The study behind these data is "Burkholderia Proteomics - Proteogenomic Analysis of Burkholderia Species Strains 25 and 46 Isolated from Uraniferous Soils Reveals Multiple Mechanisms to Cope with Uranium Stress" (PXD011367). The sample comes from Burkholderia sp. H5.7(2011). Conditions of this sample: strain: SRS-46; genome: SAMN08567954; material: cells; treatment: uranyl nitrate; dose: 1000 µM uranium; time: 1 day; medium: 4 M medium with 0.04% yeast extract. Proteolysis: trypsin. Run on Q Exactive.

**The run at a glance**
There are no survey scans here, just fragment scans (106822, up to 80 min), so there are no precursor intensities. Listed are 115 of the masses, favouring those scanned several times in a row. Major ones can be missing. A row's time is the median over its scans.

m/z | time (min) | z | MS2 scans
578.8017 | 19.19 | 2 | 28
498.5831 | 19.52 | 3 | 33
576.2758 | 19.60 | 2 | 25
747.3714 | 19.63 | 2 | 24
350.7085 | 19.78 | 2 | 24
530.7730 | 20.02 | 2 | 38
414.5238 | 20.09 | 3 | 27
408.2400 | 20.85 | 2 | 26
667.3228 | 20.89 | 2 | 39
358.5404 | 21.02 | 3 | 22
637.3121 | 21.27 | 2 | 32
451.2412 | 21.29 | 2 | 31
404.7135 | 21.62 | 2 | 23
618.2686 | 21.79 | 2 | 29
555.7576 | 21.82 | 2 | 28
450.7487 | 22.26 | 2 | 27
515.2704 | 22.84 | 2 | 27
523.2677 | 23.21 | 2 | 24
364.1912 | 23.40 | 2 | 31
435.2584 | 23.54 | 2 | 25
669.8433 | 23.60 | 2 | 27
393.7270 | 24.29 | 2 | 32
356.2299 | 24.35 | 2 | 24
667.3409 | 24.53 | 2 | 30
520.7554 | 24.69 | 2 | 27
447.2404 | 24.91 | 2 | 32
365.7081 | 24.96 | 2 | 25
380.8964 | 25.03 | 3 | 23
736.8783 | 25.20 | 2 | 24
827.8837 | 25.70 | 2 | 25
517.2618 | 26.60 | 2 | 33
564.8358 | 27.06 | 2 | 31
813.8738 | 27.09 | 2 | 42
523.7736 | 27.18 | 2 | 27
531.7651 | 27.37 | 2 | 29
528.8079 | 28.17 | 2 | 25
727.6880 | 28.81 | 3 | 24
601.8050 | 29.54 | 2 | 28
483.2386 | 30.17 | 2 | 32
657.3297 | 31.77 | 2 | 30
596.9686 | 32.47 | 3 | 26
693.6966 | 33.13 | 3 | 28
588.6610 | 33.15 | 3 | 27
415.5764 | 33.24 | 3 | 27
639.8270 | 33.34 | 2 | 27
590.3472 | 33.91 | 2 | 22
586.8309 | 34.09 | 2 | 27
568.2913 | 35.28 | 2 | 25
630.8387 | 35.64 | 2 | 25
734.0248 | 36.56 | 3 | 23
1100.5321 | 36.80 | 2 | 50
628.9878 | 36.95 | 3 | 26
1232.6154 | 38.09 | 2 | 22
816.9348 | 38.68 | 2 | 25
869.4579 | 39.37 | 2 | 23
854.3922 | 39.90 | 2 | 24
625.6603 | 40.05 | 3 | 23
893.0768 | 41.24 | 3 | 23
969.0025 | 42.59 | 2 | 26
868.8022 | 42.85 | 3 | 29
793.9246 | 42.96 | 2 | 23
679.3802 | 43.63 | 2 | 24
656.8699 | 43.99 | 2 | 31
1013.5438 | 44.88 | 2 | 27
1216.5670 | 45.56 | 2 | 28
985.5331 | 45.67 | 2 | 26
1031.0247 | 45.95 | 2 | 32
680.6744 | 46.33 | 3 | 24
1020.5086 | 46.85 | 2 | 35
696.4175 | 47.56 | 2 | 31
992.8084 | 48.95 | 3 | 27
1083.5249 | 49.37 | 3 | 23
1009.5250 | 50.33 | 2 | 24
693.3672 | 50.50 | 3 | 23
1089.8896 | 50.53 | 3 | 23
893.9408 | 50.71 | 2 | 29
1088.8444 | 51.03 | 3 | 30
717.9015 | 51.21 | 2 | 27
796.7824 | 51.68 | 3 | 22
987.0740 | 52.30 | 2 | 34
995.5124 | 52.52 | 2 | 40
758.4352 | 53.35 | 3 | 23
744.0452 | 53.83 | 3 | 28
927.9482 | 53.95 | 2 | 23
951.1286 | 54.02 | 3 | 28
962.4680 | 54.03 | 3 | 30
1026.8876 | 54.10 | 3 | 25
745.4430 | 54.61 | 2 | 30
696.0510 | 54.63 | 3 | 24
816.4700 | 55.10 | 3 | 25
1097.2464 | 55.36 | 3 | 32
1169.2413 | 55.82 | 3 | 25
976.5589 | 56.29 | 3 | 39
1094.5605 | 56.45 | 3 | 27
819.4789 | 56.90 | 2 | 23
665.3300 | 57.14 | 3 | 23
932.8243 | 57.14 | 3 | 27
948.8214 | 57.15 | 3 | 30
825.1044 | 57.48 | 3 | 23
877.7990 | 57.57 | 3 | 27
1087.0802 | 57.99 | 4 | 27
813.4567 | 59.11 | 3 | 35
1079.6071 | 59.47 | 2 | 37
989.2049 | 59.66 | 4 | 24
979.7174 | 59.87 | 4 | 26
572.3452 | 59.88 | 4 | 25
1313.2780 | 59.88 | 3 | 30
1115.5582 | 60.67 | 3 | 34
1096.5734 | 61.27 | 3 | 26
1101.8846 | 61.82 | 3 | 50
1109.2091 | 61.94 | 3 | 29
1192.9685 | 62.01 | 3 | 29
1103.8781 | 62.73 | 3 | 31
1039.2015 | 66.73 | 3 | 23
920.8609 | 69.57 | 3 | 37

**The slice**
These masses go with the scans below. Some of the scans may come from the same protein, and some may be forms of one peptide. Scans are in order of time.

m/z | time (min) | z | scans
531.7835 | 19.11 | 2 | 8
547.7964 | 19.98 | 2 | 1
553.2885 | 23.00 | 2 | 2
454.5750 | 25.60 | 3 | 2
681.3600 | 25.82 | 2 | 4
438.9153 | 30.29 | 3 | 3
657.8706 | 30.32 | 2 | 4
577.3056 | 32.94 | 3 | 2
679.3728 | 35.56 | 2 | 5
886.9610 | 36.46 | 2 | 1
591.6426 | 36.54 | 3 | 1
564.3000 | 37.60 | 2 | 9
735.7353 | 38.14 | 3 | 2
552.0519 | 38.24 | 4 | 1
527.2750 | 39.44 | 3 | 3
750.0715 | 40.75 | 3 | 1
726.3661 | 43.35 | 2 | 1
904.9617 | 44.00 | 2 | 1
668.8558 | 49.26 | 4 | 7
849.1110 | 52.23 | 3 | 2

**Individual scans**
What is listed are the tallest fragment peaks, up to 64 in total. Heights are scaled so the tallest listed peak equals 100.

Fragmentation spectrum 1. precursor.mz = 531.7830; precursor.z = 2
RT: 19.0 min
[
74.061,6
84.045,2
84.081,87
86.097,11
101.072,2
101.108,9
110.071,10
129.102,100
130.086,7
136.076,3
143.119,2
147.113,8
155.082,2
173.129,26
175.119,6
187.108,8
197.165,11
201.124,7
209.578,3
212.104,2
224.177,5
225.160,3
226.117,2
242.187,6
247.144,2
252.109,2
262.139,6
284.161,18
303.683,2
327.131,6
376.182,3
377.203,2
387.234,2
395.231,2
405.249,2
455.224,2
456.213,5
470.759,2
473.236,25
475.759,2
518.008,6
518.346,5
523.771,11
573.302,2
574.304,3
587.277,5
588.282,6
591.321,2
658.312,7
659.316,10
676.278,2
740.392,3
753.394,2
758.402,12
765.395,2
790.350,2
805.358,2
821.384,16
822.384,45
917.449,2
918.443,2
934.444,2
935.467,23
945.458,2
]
Putative peptide: KLYANPNDK
Assignment confidence: 0.99
Not ruled out: nothing close
Explained peaks: immonium K-NH3 84.081 | immonium L/I 86.097 | a1 101.108 | y1-H2O 129.102 | y1-NH3 130.086 | immonium Y 136.076 | y1 147.113 | b2-H2O 224.177 | b2-NH3 225.160 | b2 242.187 | y2 262.139 | internal-PND 327.131 | y3 376.182 | b3-H2O 387.234 | b3 405.249 | y4-H2O 455.224 | y4-NH3 456.213 | y4 473.236 | b5-NH3 573.302 | y5 587.277 | y6 658.312 | y7 821.384

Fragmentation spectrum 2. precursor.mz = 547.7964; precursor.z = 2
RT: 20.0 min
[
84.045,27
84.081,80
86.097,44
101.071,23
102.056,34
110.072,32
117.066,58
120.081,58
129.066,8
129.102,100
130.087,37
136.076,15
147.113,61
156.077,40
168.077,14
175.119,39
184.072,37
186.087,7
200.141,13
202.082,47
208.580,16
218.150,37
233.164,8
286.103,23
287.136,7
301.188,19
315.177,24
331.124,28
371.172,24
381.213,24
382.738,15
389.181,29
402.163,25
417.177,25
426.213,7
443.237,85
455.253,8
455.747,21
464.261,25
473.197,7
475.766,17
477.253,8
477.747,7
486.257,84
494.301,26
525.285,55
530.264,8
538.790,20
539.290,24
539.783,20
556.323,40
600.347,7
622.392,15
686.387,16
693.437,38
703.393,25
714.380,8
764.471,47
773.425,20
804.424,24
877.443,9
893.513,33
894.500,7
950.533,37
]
Putative peptide: [+57.0215]-SGEAAKIYAK
Assignment confidence: 0.90
Not ruled out: nothing close
Explained peaks: immonium E-H2O 84.045 | immonium K-NH3 84.081 | immonium L/I 86.097 | immonium E 102.056 | a1 117.066 | y1-H2O 129.102 | y1-NH3 130.087 | immonium Y 136.076 | y1 147.113 | b2-H2O 184.072 | y2-H2O 200.141 | b2 202.082 | y2 218.150 | b3 331.124 | y3 381.213 | y7++ 382.738 | b4 402.163 | b5 473.197 | y9++ 475.766 | y4 494.301 | precursor-H2O++ 538.790 | precursor-NH3++ 539.290 | y5 622.392 | a7 686.387 | y6 693.437 | b7 714.380 | y7 764.471 | b8 877.443 | y8 893.513 | y9 950.533

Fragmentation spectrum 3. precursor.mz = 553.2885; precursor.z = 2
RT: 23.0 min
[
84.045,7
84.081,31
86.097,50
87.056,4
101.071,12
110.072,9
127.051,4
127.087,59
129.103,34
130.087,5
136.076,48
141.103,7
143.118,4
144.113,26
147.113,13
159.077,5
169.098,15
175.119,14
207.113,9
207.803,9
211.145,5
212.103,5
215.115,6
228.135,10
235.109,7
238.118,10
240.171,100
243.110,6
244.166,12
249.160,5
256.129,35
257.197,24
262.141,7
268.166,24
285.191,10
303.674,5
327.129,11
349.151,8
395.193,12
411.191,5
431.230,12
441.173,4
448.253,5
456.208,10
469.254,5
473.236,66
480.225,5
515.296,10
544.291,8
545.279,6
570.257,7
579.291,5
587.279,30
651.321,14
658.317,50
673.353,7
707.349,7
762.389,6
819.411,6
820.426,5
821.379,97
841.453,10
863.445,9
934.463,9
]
Relative to scan 1, this peptide measures about 43.01 Da heavier. The peaks in common include that scan's y1, y2, y4, y5, y6 and y7. Shifted by that mass: scan 1's b2 to 285.191, b3 to 448.253.
Putative peptide: K[+43.0058]LYANPNDK
Assignment confidence: 0.80
Not ruled out: [+43.0058]-KLYANPNDK - 0.10
Too few site-determining ions to place the modification firmly.
Explained peaks (top candidate): immonium K-NH3 84.081 | immonium L/I 86.097 | immonium N 87.056 | y1-H2O 129.103 | y1-NH3 130.087 | immonium Y 136.076 | a1 144.113 | y1 147.113 | internal-YA-CO 207.113 | internal-NP 212.103 | internal-YA 235.109 | a2 257.197 | y2 262.141 | b2-NH3 268.166 | b2 285.191 | internal-PND 327.129 | internal-YAN 349.151 | y7++ 411.191 | b3-NH3 431.230 | internal-NPND 441.173 | b3 448.253 | y4-NH3 456.208 | y4 473.236 | b8++ 480.225 | y5-NH3 570.257 | y5 587.279 | y6 658.317 | y7 821.379 | y8 934.463

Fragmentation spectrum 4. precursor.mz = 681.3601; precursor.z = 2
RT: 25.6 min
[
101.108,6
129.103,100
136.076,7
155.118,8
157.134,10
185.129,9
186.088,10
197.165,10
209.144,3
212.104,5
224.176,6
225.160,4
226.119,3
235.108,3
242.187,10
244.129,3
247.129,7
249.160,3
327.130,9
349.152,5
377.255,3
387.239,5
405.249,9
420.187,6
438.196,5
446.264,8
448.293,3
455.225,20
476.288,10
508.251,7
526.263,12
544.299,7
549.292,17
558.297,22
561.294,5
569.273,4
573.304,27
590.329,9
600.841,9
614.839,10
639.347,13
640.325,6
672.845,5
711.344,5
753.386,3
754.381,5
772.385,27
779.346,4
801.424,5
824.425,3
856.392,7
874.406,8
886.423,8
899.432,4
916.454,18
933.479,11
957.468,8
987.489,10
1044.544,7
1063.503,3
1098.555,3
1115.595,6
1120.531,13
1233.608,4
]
Relative to scan 1, this peptide measures about 299.15 Da heavier. Shared peaks include that scan's b2 and b3. Shifted by that mass: that scan's y1 to 446.264 (y4 here), y2 to 561.294 (y5 here), y4 to 772.385 (y7 here), y5 to 886.423 (y8 here), y6 to 957.468 (y9 here).
Putative peptide: KLYANPNDKALD
Assignment confidence: 0.99
Not ruled out: nothing close
Explained peaks: a1 101.108 | immonium Y 136.076 | internal-AL-CO 157.134 | internal-AL 185.129 | internal-AN 186.088 | internal-NP 212.104 | b2-H2O 224.176 | b2-NH3 225.160 | internal-YA 235.108 | b2 242.187 | internal-DK 244.129 | y2 247.129 | internal-PND 327.130 | internal-YAN 349.152 | a3 377.255 | b3-H2O 387.239 | b3 405.249 | y4 446.264 | a4 448.293 | internal-PNDK 455.225 | b4 476.288 | internal-PNDKA 526.263 | b10-H2O++ 549.292 | b10++ 558.297 | y5 561.294 | b5-NH3 573.304 | b5 590.329 | b11++ 614.839 | internal-PNDKAL 639.347 | precursor-NH3++ 672.845 | y7-H2O 754.381 | y7 772.385 | b7 801.424 | y8 886.423 | b8-NH3 899.432 | b8 916.454 | y9 957.468 | b9 1044.544 | b10-NH3 1098.555 | b10 1115.595 | y10 1120.531 | y11 1233.608

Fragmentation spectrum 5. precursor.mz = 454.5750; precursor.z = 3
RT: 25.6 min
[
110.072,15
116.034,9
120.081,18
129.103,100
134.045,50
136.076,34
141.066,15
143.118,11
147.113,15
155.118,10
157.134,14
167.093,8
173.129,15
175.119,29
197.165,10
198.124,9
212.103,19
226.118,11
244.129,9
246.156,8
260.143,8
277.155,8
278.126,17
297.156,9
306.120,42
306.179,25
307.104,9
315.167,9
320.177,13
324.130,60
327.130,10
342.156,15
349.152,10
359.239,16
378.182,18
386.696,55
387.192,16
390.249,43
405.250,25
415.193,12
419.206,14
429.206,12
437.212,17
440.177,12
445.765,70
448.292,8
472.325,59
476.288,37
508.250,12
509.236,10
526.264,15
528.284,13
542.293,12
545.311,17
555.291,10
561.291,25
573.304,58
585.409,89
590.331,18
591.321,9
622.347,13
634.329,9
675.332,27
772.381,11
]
Same neutral mass as scan 4, at another charge and at about the same time. Recurring here: that scan's b3, b4, b5, y5 and y7.
Putative peptide: KLYANPNDKALD
Assignment confidence: 0.99
Not ruled out: nothing close
Explained peaks: y1-H2O 116.034 | y1 134.045 | immonium Y 136.076 | internal-DKA 315.167 | internal-PND 327.130 | internal-YAN 349.152 | y7-NH3++ 378.182 | y7++ 386.696 | b3 405.250 | a4 448.292 | b4 476.288 | internal-PNDKA 526.264 | y5 561.291 | b5-NH3 573.304 | b5 590.331 | y6 675.332 | y7 772.381

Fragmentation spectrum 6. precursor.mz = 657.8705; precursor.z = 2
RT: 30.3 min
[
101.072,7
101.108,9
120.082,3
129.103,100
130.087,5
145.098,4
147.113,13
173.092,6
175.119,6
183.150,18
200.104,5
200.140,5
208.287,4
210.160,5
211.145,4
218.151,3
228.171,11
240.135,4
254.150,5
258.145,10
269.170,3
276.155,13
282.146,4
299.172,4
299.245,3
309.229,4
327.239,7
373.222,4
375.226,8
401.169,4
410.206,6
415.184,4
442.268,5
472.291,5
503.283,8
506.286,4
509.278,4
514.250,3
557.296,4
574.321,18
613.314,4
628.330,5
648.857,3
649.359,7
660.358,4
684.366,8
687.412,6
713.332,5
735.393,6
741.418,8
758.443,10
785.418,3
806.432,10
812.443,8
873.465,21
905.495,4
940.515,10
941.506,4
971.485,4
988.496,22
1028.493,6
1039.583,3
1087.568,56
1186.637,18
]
Putative peptide: KVVDDAIAQVEK
Assignment confidence: 0.99
Not ruled out: nothing close
Explained peaks: immonium Q 101.072 | a1 101.108 | y1-H2O 129.103 | y1-NH3 130.087 | y1 147.113 | internal-AQ 200.104 | b2-H2O 210.160 | b2-NH3 211.145 | b2 228.171 | y2-H2O 258.145 | y2 276.155 | internal-AQV 299.172 | a3 299.245 | b3-H2O 309.229 | b3 327.239 | y3 375.226 | internal-VDDA 401.169 | internal-DDAI 415.184 | b4 442.268 | y4 503.283 | b5 557.296 | y5 574.321 | b6 628.330 | precursor-H2O++ 648.857 | precursor-NH3++ 649.359 | y6 687.412 | b7 741.418 | y7 758.443 | b8 812.443 | y8 873.465 | b9 940.515 | y9-NH3 971.485 | y9 988.496 | b10 1039.583 | y10 1087.568 | y11 1186.637

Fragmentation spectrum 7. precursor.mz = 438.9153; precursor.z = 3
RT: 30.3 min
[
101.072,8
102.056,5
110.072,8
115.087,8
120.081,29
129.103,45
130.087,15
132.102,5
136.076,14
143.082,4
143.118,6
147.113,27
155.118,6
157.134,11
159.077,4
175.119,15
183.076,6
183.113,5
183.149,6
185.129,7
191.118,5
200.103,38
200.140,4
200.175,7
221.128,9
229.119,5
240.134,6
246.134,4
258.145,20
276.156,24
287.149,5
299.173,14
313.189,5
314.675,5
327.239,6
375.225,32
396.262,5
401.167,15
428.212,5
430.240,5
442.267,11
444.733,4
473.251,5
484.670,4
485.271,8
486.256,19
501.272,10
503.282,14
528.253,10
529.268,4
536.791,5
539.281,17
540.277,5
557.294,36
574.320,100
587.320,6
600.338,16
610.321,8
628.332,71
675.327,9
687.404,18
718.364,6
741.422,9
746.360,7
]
The same neutral mass as scan 6, in a different charge state and at about the same time. Shared peaks include scan 6's b6, b7, y1, y2, y3, y4, y5 and y6.
Putative peptide: KVVDDAIAQVEK
Assignment confidence: 0.99
Not ruled out: nothing close
Explained peaks: immonium Q 101.072 | immonium E 102.056 | y1-H2O 129.103 | y1-NH3 130.087 | y1 147.113 | b3-H2O++ 155.118 | internal-AI-CO 157.134 | internal-AI 185.129 | internal-AQ 200.103 | a2 200.175 | internal-VE 229.119 | y2-H2O 258.145 | y2 276.156 | internal-AQV 299.173 | internal-IAQ 313.189 | b3 327.239 | y3 375.225 | internal-VDDA 401.167 | internal-AQVE 428.212 | b4 442.267 | y4-H2O 485.271 | y4-NH3 486.256 | y4 503.282 | b5-H2O 539.281 | b5 557.294 | y5 574.320 | a6 600.338 | b6-H2O 610.321 | b6 628.332 | y6 687.404 | b7 741.422

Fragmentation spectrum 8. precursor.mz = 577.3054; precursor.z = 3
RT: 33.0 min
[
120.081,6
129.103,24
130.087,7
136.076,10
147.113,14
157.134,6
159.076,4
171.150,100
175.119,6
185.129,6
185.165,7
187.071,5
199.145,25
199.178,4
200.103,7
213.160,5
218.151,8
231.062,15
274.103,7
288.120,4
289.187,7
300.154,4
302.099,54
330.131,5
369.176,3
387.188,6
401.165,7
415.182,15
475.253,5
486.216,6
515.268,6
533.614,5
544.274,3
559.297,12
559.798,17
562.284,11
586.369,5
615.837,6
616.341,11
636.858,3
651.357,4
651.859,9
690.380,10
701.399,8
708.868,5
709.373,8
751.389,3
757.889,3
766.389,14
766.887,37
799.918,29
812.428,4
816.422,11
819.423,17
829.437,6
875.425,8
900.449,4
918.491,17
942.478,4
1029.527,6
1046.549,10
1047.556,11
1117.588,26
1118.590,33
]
Putative peptide: VVDDAIAQVEKSGEAAK
Assignment confidence: 0.99
Not ruled out: nothing close
Explained peaks: y1-H2O 129.103 | y1-NH3 130.087 | y1 147.113 | internal-AI-CO 157.134 | internal-DA-CO 159.076 | a2 171.150 | internal-AI 185.129 | internal-DA 187.071 | b2 199.145 | internal-AQ 200.103 | y2 218.151 | internal-DD 231.062 | internal-SGE 274.103 | y3 289.187 | internal-DAI 300.154 | internal-DDA 302.099 | internal-VDD 330.131 | internal-VDDA 401.165 | internal-DDAI 415.182 | y5 475.253 | y10-NH3++ 515.268 | y6-H2O 544.274 | y11++ 559.297 | y6 562.284 | y12++ 615.837 | y13++ 651.357 | y7 690.380 | y14++ 708.868 | y15++ 766.389 | y8 819.423 | y9 918.491 | y10-NH3 1029.527 | y10 1046.549 | y10 isotope 1047.556 | y11 1117.588 | y11 isotope 1118.590

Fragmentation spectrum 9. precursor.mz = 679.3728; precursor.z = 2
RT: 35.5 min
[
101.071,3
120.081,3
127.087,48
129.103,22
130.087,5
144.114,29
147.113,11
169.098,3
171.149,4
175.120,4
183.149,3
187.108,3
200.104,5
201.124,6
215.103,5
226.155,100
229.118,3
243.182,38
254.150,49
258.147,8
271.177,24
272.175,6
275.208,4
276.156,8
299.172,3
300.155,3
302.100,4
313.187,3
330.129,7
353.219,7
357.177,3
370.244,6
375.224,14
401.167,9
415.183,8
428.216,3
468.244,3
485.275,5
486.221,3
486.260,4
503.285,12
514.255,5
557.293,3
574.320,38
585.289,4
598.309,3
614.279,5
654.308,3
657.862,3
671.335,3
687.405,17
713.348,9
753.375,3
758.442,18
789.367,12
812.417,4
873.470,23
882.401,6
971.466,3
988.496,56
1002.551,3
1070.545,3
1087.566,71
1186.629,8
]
Against scan 6, the neutral mass is about 43.00 Da heavier. Shared peaks include that scan's y4, y5, y6, y7, y8, y9, y10 and y11. Shifted by that mass: scan 6's b2 to 271.177, b3 to 370.244, b4 to 485.275, b6 to 671.335.
Putative peptide: K[+43.0058]VVDDAIAQVEK
Assignment confidence: 0.90
Not ruled out: nothing close
Explained peaks: immonium Q 101.071 | y1-H2O 129.103 | y1-NH3 130.087 | a1 144.114 | y1 147.113 | internal-VD-CO 187.108 | internal-AQ 200.104 | internal-VE-CO 201.124 | internal-VD 215.103 | internal-VE 229.118 | a2 243.182 | b2-NH3 254.150 | y2-H2O 258.147 | b2 271.177 | y2 276.156 | internal-AQV 299.172 | internal-DAI 300.155 | internal-DDA 302.100 | internal-IAQ 313.187 | internal-VDD 330.129 | b3-NH3 353.219 | internal-QVE 357.177 | b3 370.244 | y3 375.224 | internal-VDDA 401.167 | internal-DDAI 415.183 | internal-AQVE 428.216 | b4-NH3 468.244 | b4 485.275 | y4-NH3 486.260 | y4 503.285 | y5-NH3 557.293 | y5 574.320 | b6-NH3 654.308 | b6 671.335 | y6 687.405 | y7 758.442 | y8 873.470 | y9-NH3 971.466 | y9 988.496 | y10-NH3 1070.545 | y10 1087.566 | y11 1186.629

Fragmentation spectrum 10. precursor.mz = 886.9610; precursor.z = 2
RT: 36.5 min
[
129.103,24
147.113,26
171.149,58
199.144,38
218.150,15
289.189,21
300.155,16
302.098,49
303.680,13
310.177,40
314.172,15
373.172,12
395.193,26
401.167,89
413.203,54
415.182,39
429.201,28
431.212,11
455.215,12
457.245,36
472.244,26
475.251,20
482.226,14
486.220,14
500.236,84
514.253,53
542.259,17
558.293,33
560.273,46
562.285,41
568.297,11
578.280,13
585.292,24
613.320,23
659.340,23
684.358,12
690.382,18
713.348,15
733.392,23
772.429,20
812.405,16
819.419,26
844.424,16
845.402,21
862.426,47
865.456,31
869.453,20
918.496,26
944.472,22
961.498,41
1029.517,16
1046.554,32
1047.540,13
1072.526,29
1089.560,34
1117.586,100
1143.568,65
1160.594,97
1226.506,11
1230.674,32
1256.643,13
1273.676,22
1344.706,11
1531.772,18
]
Against scan 8, this peptide measures about 43.01 Da heavier. The peaks in common include that scan's b2, y1, y2, y3, y5 and y6. Shifted by that mass: scan 8's y7 to 733.392, y8 to 862.426, y9 to 961.498, y10 to 1089.560, y11 to 1160.594.
Putative peptide: VVDDAIAQVEK[+43.0058]SGEAAK
Assignment confidence: 0.90
Not ruled out: nothing close
Explained peaks: y1-H2O 129.103 | y1 147.113 | a2 171.149 | b2 199.144 | y2 218.150 | y3 289.189 | internal-DAI 300.155 | internal-DDA 302.098 | b3 314.172 | internal-VDDA 401.167 | internal-DDAI 415.182 | b4 429.201 | y5-H2O 457.245 | y9-H2O++ 472.244 | y5 475.251 | b5-H2O 482.226 | b5 500.236 | y6 562.285 | b6 613.320 | b7 684.358 | y7 733.392 | b8 812.405 | y8-H2O 844.424 | y8-NH3 845.402 | y8 862.426 | y9-NH3 944.472 | y9 961.498 | y10-NH3 1072.526 | y10 1089.560 | y11-NH3 1143.568 | y11 1160.594 | y12-NH3 1256.643 | y12 1273.676 | y13 1344.706

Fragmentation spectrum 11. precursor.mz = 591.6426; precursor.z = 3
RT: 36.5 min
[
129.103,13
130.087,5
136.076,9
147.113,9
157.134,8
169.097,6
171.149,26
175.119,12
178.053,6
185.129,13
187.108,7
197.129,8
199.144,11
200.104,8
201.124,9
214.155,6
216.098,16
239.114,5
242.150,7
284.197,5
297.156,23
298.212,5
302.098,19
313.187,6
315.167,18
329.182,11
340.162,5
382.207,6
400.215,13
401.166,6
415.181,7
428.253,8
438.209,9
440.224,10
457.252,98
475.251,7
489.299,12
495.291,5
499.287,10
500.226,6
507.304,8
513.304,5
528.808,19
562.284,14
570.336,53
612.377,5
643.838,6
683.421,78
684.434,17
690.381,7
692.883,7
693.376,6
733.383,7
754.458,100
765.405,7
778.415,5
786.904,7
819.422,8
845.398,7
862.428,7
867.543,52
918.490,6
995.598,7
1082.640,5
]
Putative peptide: [+43.0058]-VVDDAIAQVEKSGEAAK
Assignment confidence: 0.20
Not ruled out: VVDDAIAQVEK[+43.0058]SGEAAK - 0.10; anything else - 0.70
Too few site-determining ions to place the modification firmly.
Explained peaks (top candidate): y1-H2O 129.103 | y1-NH3 130.087 | y1 147.113 | y2-NH3 201.124 | a2 214.155 | b2 242.150 | a3 329.182 | y4-H2O 400.215 | y5 475.251 | y6 562.284 | y7 690.381 | y8 819.422 | y9 918.490

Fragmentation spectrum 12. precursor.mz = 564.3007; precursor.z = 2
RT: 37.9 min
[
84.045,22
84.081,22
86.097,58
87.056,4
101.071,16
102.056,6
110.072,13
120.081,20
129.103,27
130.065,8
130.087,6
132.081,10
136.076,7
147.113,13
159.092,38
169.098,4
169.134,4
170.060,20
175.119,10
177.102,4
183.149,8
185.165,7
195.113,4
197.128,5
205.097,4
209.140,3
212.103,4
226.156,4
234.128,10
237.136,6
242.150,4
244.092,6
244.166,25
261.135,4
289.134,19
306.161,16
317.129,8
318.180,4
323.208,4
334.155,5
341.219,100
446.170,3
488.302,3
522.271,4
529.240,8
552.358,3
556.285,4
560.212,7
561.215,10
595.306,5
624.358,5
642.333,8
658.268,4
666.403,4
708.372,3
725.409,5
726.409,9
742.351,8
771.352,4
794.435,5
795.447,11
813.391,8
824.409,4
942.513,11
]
Putative peptide: WFENPIPPK
Assignment confidence: 0.99
Not ruled out: nothing close
Explained peaks: immonium E-H2O 84.045 | immonium K-NH3 84.081 | immonium L/I 86.097 | immonium N 87.056 | immonium E 102.056 | immonium F 120.081 | y1-H2O 129.103 | y1-NH3 130.087 | y1 147.113 | immonium W 159.092 | internal-PP 195.113 | internal-NP 212.103 | y2-H2O 226.156 | internal-EN 244.092 | y2 244.166 | a2 306.161 | y3-H2O 323.208 | b2 334.155 | y3 341.219 | b4-NH3 560.212 | y7 794.435

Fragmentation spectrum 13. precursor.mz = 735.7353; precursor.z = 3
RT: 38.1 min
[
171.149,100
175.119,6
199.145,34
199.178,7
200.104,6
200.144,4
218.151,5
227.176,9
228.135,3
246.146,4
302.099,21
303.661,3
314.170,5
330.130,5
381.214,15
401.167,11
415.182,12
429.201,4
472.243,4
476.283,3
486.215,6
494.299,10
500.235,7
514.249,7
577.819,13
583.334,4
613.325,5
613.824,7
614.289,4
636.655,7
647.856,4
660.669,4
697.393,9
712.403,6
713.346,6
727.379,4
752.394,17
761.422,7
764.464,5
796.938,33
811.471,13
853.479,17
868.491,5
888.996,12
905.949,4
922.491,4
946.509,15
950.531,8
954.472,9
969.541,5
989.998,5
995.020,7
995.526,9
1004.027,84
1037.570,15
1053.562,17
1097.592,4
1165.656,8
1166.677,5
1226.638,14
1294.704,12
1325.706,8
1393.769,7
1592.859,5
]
Relative to scan 8, this peptide measures about 475.29 Da heavier. Recurring here: scan 8's b2 and y2. Moved by the same mass: that scan's y3 to 764.464 (y7 here), y5 to 950.531 (y9 here), y6 to 1037.570 (y10 here), y7 to 1165.656 (y11 here), y8 to 1294.704 (y12 here).
Putative peptide: VVDDAIAQVEKSGEAAKIYAK
Assignment confidence: 0.99
Not ruled out: nothing close
Explained peaks: a2 171.149 | b2 199.145 | internal-AQ 200.104 | y2 218.151 | internal-QV 228.135 | internal-DDA 302.099 | b3 314.170 | internal-VDD 330.130 | y3 381.214 | internal-VDDA 401.167 | internal-DDAI 415.182 | b4 429.201 | a5 472.243 | y4 494.299 | b5 500.235 | y11++ 583.334 | b6 613.325 | y12++ 647.856 | y13++ 697.393 | y14++ 761.422 | y7 764.464 | y15++ 796.938 | y16++ 853.479 | y17++ 888.996 | y18++ 946.509 | y9 950.531 | y19-H2O++ 995.020 | y19-NH3++ 995.526 | y19++ 1004.027 | y10 1037.570 | y20++ 1053.562 | y11 1165.656 | y12 1294.704 | y13 1393.769 | y15 1592.859

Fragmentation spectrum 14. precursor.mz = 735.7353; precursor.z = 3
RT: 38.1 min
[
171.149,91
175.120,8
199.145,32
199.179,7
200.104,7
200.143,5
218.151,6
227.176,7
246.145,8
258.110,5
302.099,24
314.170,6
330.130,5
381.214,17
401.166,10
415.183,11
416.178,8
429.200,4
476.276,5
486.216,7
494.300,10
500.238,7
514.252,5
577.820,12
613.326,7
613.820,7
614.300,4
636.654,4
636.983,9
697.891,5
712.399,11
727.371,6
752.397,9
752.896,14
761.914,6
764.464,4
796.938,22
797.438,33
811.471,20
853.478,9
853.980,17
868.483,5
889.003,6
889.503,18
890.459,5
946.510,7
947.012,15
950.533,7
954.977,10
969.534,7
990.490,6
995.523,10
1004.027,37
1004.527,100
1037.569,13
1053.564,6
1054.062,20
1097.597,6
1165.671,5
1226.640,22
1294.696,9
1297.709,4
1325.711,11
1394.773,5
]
Same precursor as scan 13 and at about the same time. The peaks in common include that scan's y11, y12, y15++, y16++, y17++, y18++, y19++ and y20++.
Putative peptide: VVDDAIAQVEKSGEAAKIYAK
Assignment confidence: 0.99
Not ruled out: nothing close
Explained peaks: a2 171.149 | b2 199.145 | y2 218.151 | internal-GEA 258.110 | internal-DDA 302.099 | b3 314.170 | internal-VDD 330.130 | y3 381.214 | internal-VDDA 401.166 | internal-DDAI 415.183 | b4 429.200 | y4 494.300 | b5 500.238 | b6 613.326 | y14-NH3++ 752.896 | y7 764.464 | y15++ 796.938 | y15++ isotope 797.438 | y16++ 853.478 | y16++ isotope 853.980 | y17++ 889.003 | y18++ 946.510 | y18++ isotope 947.012 | y9 950.533 | y19-NH3++ 995.523 | y19++ 1004.027 | y10 1037.569 | y20++ 1053.564 | y11 1165.671 | y12 1294.696

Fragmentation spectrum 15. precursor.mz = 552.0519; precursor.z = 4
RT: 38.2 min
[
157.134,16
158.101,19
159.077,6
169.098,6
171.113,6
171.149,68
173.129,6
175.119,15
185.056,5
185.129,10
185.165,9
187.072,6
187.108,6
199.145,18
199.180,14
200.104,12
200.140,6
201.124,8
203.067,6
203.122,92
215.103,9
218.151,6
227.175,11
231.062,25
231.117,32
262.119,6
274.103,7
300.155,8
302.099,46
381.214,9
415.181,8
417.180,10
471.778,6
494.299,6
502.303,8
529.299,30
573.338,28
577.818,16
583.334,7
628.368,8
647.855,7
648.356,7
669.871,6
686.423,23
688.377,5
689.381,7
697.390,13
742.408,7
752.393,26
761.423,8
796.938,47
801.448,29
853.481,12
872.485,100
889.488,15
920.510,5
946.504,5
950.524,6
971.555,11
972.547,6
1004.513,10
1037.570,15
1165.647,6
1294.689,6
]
Same neutral mass as scan 13, in a different charge state and at about the same time. The peaks in common include scan 13's y10, y11++, y12++, y13++, y14++, y15++, y16++ and y18++.
Putative peptide: VVDDAIAQVEKSGEAAKIYAK
Assignment confidence: 0.99
Not ruled out: nothing close
Explained peaks: a2 171.149 | b2 199.145 | y2-H2O 200.140 | y2-NH3 201.124 | y2 218.151 | internal-SGE 274.103 | internal-DAI 300.155 | internal-DDA 302.099 | y3 381.214 | internal-DDAI 415.181 | y4 494.299 | y11++ 583.334 | y12++ 647.855 | y12++ isotope 648.356 | y13++ 697.390 | y14++ 761.423 | y15++ 796.938 | y16++ 853.481 | y18++ 946.504 | y9 950.524 | y10 1037.570

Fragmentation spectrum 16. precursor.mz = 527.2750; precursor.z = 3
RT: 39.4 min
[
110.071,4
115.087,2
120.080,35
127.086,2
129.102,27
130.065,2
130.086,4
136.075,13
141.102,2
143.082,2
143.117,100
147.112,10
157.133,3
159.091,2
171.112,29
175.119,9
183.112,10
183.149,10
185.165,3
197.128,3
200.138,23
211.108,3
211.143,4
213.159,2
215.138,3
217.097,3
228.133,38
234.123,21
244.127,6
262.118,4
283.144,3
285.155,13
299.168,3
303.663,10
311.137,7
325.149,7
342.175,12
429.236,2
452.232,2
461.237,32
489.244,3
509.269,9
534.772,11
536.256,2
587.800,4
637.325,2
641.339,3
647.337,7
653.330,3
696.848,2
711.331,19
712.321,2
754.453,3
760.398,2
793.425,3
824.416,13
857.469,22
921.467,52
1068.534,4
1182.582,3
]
Putative peptide: GLNLNFPLSDSM[+15.9949]KK
Assignment confidence: 0.99
Not ruled out: nothing close
Explained peaks: immonium F 120.080 | y1-H2O 129.102 | y1-NH3 130.086 | a2 143.117 | y1 147.112 | b2 171.112 | internal-PL-CO 183.149 | internal-LN-CO 200.138 | internal-PL 211.143 | internal-LN 228.133 | internal-NF-CO 234.123 | internal-NF 262.118 | b3 285.155 | internal-NLN 342.175 | y8-CH4SO++ 429.236 | y8-H2O++ 452.232 | y8++ 461.237 | internal-NLNF 489.244 | y4 509.269 | y9++ 534.772 | b6-H2O 641.339 | y6-CH4SO 647.337 | y12-NH3++ 696.848 | y6 711.331 | y7 824.416 | y8-CH4SO 857.469 | y8 921.467 | y9 1068.534 | y10 1182.582

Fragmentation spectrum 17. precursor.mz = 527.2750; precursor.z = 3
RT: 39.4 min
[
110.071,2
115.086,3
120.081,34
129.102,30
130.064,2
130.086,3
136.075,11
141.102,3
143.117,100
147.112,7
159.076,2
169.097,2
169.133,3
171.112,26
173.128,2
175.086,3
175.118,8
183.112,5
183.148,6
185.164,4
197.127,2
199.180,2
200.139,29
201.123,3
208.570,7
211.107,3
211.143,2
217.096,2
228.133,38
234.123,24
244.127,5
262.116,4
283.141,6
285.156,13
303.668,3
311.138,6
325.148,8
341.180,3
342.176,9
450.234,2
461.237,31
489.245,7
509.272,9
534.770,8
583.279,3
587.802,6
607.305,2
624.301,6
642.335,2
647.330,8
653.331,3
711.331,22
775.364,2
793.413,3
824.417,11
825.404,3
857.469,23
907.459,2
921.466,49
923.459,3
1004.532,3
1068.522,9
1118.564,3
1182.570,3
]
Same precursor as scan 16 and at about the same time. Recurring here: scan 16's y1, y4, y6, y7, y8, y8++, y9++ and y10.
Putative peptide: GLNLNFPLSDSM[+15.9949]KK
Assignment confidence: 0.99
Not ruled out: nothing close
Explained peaks: immonium F 120.081 | y1-H2O 129.102 | y1-NH3 130.086 | a2 143.117 | y1 147.112 | b2 171.112 | internal-LS-CO 173.128 | internal-LS-H2O 183.112 | internal-PL-CO 183.148 | internal-LN-CO 200.139 | internal-LS 201.123 | internal-PL 211.143 | internal-LN 228.133 | internal-NF-CO 234.123 | internal-NF 262.116 | b3 285.156 | internal-NLN 342.176 | y8++ 461.237 | internal-NLNF 489.245 | y4 509.272 | y9++ 534.770 | y10-NH3++ 583.279 | y5 624.301 | y6-CH4SO 647.330 | y6 711.331 | y7 824.417 | y8-CH4SO 857.469 | y8 921.466 | y9-CH4SO 1004.532 | y10 1182.570

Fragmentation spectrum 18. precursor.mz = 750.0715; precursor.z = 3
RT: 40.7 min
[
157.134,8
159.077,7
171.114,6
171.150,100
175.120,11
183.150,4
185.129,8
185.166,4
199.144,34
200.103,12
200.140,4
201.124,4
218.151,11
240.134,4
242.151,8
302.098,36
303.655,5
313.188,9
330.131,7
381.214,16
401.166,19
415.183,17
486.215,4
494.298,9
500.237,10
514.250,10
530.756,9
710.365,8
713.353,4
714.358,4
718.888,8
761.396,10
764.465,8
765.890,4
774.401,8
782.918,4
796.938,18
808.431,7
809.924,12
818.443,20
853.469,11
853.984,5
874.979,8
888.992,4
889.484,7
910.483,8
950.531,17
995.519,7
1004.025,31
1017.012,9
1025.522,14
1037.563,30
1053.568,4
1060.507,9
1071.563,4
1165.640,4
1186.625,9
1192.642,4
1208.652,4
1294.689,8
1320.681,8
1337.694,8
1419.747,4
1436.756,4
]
Compared with scan 13, the neutral mass is about 43.01 Da heavier. Shared peaks include scan 13's b2, b5, y2, y3, y4, y7, y9 and y10. Shifted by that mass, divided by the ion's charge: that scan's y11 to 1208.652, y12 to 1337.694, y13 to 1436.756, y13++ to 718.888, y14++ to 782.918.
Putative peptide: VVDDAIAQVEK[+43.0058]SGEAAKIYAK
Assignment confidence: 0.90
Not ruled out: nothing close
Explained peaks: internal-AI-CO 157.134 | a2 171.150 | internal-AI 185.129 | b2 199.144 | internal-AQ 200.103 | y2-H2O 200.140 | y2-NH3 201.124 | y2 218.151 | internal-DDA 302.098 | internal-IAQ 313.188 | internal-VDD 330.131 | y3 381.214 | internal-VDDA 401.166 | internal-DDAI 415.183 | y4 494.298 | b5 500.237 | y13-NH3++ 710.365 | y13++ 718.888 | y7 764.465 | y14-NH3++ 774.401 | y14++ 782.918 | y15-NH3++ 809.924 | y15++ 818.443 | y16++ 874.979 | y17++ 910.483 | y9 950.531 | y19-NH3++ 1017.012 | y19++ 1025.522 | y10 1037.563 | y11 1208.652 | y12-NH3 1320.681 | y12 1337.694 | y13-NH3 1419.747 | y13 1436.756

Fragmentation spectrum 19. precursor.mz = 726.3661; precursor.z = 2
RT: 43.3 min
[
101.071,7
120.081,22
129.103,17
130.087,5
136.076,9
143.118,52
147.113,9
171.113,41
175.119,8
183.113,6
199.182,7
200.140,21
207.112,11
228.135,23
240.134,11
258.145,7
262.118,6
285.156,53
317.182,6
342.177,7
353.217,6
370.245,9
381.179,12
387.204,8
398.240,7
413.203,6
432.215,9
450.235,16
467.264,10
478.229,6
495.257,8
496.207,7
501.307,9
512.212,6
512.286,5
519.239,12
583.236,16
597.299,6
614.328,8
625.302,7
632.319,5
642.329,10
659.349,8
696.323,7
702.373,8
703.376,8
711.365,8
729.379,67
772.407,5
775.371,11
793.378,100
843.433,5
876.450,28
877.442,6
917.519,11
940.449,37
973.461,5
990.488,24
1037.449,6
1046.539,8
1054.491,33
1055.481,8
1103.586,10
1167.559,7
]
Against scan 16, this peptide measures about 128.09 Da lighter. The peaks in common include scan 16's b2, b3 and y1. Shifted by that mass: scan 16's y4 to 381.179 (y3 here), y6 to 583.236 (y5 here), y7 to 696.323 (y6 here), y8 to 793.378 (y7 here), y9 to 940.449 (y8 here).
Putative peptide: GLNLNFPLSDSM[+15.9949]K
Assignment confidence: 0.99
Not ruled out: nothing close
Explained peaks: immonium F 120.081 | y1-H2O 129.103 | y1-NH3 130.087 | a2 143.118 | y1 147.113 | b2 171.113 | internal-LN-CO 200.140 | internal-LN 228.135 | internal-NF 262.118 | b3 285.156 | y3-CH4SO 317.182 | internal-NLN 342.177 | a4 370.245 | y3 381.179 | b4 398.240 | internal-PLSD 413.203 | b5-NH3 495.257 | y4 496.207 | b5 512.286 | y9-NH3++ 519.239 | y5 583.236 | b6-NH3 642.329 | b6 659.349 | y6 696.323 | y7-CH4SO 729.379 | y7-H2O 775.371 | y7 793.378 | y8-CH4SO 876.450 | y8 940.449 | y9-CH4SO 990.488 | y9-NH3 1037.449 | y9 1054.491 | y10 1167.559

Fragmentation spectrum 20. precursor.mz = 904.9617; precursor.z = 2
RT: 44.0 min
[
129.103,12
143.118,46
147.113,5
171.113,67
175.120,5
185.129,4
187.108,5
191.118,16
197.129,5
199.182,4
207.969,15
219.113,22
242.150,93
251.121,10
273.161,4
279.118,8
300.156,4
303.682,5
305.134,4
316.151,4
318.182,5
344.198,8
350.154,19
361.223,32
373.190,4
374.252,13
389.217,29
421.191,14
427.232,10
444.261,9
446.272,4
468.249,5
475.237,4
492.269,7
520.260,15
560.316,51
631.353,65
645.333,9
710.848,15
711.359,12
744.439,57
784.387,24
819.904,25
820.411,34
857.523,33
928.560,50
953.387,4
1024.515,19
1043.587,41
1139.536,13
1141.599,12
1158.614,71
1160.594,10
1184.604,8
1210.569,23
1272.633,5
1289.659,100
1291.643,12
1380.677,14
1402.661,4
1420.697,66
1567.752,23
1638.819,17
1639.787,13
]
Putative peptide: AVAFMMDDALLAGERAK
Assignment confidence: 0.99
Not ruled out: nothing close
Explained peaks: y1-H2O 129.103 | a2 143.118 | y1 147.113 | b2 171.113 | internal-AL 185.129 | internal-AF-CO 191.118 | internal-AF 219.113 | b3 242.150 | internal-FM-CO 251.121 | internal-FM 279.118 | internal-DAL 300.156 | internal-VAF 318.182 | internal-AFM 350.154 | a4 361.223 | y3 374.252 | b4 389.217 | a5 492.269 | b5 520.260 | y5 560.316 | y6 631.353 | y12++ 645.333 | y13++ 710.848 | y7 744.439 | y14++ 784.387 | y15++ 819.904 | y15++ isotope 820.411 | y8 857.523 | y9 928.560 | y10 1043.587 | y11 1158.614 | y12-NH3 1272.633 | y12 1289.659 | y13 1420.697 | y14 1567.752

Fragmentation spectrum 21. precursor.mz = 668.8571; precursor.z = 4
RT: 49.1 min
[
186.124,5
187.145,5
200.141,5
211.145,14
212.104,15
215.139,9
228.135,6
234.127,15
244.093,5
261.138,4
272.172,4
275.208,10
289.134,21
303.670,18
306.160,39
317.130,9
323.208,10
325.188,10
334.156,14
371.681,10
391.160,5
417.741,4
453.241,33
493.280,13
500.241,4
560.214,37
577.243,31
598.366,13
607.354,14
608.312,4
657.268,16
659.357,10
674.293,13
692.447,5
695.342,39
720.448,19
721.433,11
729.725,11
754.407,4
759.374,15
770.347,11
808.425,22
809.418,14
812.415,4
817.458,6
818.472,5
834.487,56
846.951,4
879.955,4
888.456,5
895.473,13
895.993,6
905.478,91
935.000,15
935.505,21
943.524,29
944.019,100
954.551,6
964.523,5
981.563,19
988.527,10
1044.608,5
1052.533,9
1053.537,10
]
Putative peptide: WFENPIPPKGLNLNFPLSDSMKK
Assignment confidence: 0.99
Not ruled out: nothing close
Explained peaks: internal-KG 186.124 | internal-LN-CO 200.141 | internal-PI 211.145 | internal-NP 212.104 | internal-LN 228.135 | internal-EN 244.093 | y2 275.208 | a2 306.160 | internal-PPK 323.208 | internal-NPI 325.188 | b2 334.156 | internal-FEN 391.160 | y8++ 453.241 | y4 493.280 | b4-NH3 560.214 | b4 577.243 | internal-PPKGLN 607.354 | y5 608.312 | b5-NH3 657.268 | b5 674.293 | y6 695.342 | b6-NH3 770.347 | y7 808.425 | y8-NH3 888.456 | y8 905.478 | y17-NH3++ 935.000 | y17-NH3++ isotope 935.505 | y17++ 943.524 | y9 1052.533 | y9 isotope 1053.537

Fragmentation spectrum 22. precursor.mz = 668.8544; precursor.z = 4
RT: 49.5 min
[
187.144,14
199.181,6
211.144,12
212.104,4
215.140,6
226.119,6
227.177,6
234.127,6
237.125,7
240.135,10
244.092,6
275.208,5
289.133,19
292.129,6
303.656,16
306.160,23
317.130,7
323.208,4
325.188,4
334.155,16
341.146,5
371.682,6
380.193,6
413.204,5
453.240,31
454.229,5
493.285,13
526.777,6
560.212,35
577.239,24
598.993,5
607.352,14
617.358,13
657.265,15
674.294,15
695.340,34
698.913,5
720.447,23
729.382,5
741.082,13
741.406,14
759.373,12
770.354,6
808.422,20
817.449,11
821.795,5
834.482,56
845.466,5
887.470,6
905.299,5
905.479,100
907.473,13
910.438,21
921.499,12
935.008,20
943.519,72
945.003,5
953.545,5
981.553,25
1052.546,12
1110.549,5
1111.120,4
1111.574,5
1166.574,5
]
Same precursor as scan 21 and at about the same time. Recurring here: scan 21's y2, y4, y6, y7, y8, y8++, y9 and y17++.
Putative peptide: WFENPIPPKGLNLNFPLSDSMKK
Assignment confidence: 0.99
Not ruled out: nothing close
Explained peaks: internal-PI 211.144 | internal-NP 212.104 | internal-EN 244.092 | y2 275.208 | a2 306.160 | internal-PPK 323.208 | internal-NPI 325.188 | b2 334.155 | internal-ENP 341.146 | internal-PLSD 413.204 | y8++ 453.240 | internal-ENPI 454.229 | y4 493.285 | y9++ 526.777 | b4-NH3 560.212 | b4 577.239 | b5-NH3 657.265 | b5 674.294 | y6 695.340 | b6-NH3 770.354 | y7 808.422 | y8-H2O 887.470 | y8 905.479 | y17-NH3++ 935.008 | y17++ 943.519 | y9 1052.546

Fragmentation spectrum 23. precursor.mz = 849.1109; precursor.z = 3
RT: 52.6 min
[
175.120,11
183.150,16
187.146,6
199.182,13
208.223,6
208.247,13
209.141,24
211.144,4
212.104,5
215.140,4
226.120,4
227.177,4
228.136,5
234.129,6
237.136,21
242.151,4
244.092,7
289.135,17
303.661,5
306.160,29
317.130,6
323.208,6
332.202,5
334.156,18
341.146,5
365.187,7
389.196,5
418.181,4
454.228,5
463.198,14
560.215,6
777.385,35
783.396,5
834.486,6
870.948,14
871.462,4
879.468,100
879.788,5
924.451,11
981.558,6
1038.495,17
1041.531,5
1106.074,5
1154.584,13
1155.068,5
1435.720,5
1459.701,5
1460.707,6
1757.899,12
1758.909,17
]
Putative peptide: WFENPIPPKGLNLNFPLSDSMK as its M+1 isotope
Assignment confidence: 0.90
Not ruled out: nothing close
Explained peaks: internal-PI-CO 183.150 | internal-PI 211.144 | internal-NP 212.104 | internal-LN 228.136 | internal-EN 244.092 | a2 306.160 | internal-PPK 323.208 | b2 334.156 | internal-ENP 341.146 | y3 365.187 | y7++ 389.196 | internal-ENPI 454.228 | b3 463.198 | b4-NH3 560.215 | y7 777.385 | y16-NH3++ 870.948 | y16++ 879.468 | y8 924.451 | y9 1038.495 | y20++ 1106.074 | y13 1435.720

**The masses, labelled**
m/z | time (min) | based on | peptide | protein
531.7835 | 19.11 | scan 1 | KLYANPNDK | ABC transporter (A0A103QP50)
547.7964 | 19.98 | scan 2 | [+57.0215]-SGEAAKIYAK | ABC transporter (A0A103QP50)
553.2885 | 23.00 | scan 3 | K[+43.0058]LYANPNDK (site uncertain) | ABC transporter (A0A103QP50)
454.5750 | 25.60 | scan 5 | KLYANPNDKALD | ABC transporter (A0A103QP50)
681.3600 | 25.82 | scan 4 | KLYANPNDKALD | ABC transporter (A0A103QP50)
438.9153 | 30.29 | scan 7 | KVVDDAIAQVEK | ABC transporter (A0A103QP50)
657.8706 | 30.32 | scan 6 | KVVDDAIAQVEK | ABC transporter (A0A103QP50)
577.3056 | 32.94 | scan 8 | VVDDAIAQVEKSGEAAK | ABC transporter (A0A103QP50)
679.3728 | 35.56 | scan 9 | K[+43.0058]VVDDAIAQVEK | ABC transporter (A0A103QP50)
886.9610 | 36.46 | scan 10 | VVDDAIAQVEK[+43.0058]SGEAAK | ABC transporter (A0A103QP50)
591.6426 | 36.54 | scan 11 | [+43.0058]-VVDDAIAQVEKSGEAAK (only a guess) | ABC transporter (A0A103QP50), if the peptide is right
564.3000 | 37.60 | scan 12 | WFENPIPPK | ABC transporter (A0A103QP50)
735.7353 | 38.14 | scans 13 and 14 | VVDDAIAQVEKSGEAAKIYAK | ABC transporter (A0A103QP50)
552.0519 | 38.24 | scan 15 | VVDDAIAQVEKSGEAAKIYAK | ABC transporter (A0A103QP50)
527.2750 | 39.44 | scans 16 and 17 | GLNLNFPLSDSM[+15.9949]KK | ABC transporter (A0A103QP50)
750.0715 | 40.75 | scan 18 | VVDDAIAQVEK[+43.0058]SGEAAKIYAK | ABC transporter (A0A103QP50)
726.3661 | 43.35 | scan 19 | GLNLNFPLSDSM[+15.9949]K | ABC transporter (A0A103QP50)
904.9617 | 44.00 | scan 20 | AVAFMMDDALLAGERAK | ABC transporter (A0A103QP50)
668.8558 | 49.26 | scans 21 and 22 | WFENPIPPKGLNLNFPLSDSMKK | ABC transporter (A0A103QP50)
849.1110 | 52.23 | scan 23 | WFENPIPPKGLNLNFPLSDSMK as its M+1 isotope | ABC transporter (A0A103QP50)

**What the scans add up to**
- Scans 1, 2, 3, 4, 5, 6, 7, 8, 9, 10, 12, 13, 14, 15, 16, 17, 18, 19, 20, 21, 22 and 23: 12 peptides of ABC transporter (WJ33_09160, A0A103QP50, Burkholderia ubonensis). These scans cover residues 194-210 and 242-297 of its 297 residues. Scan 11 may belong here too.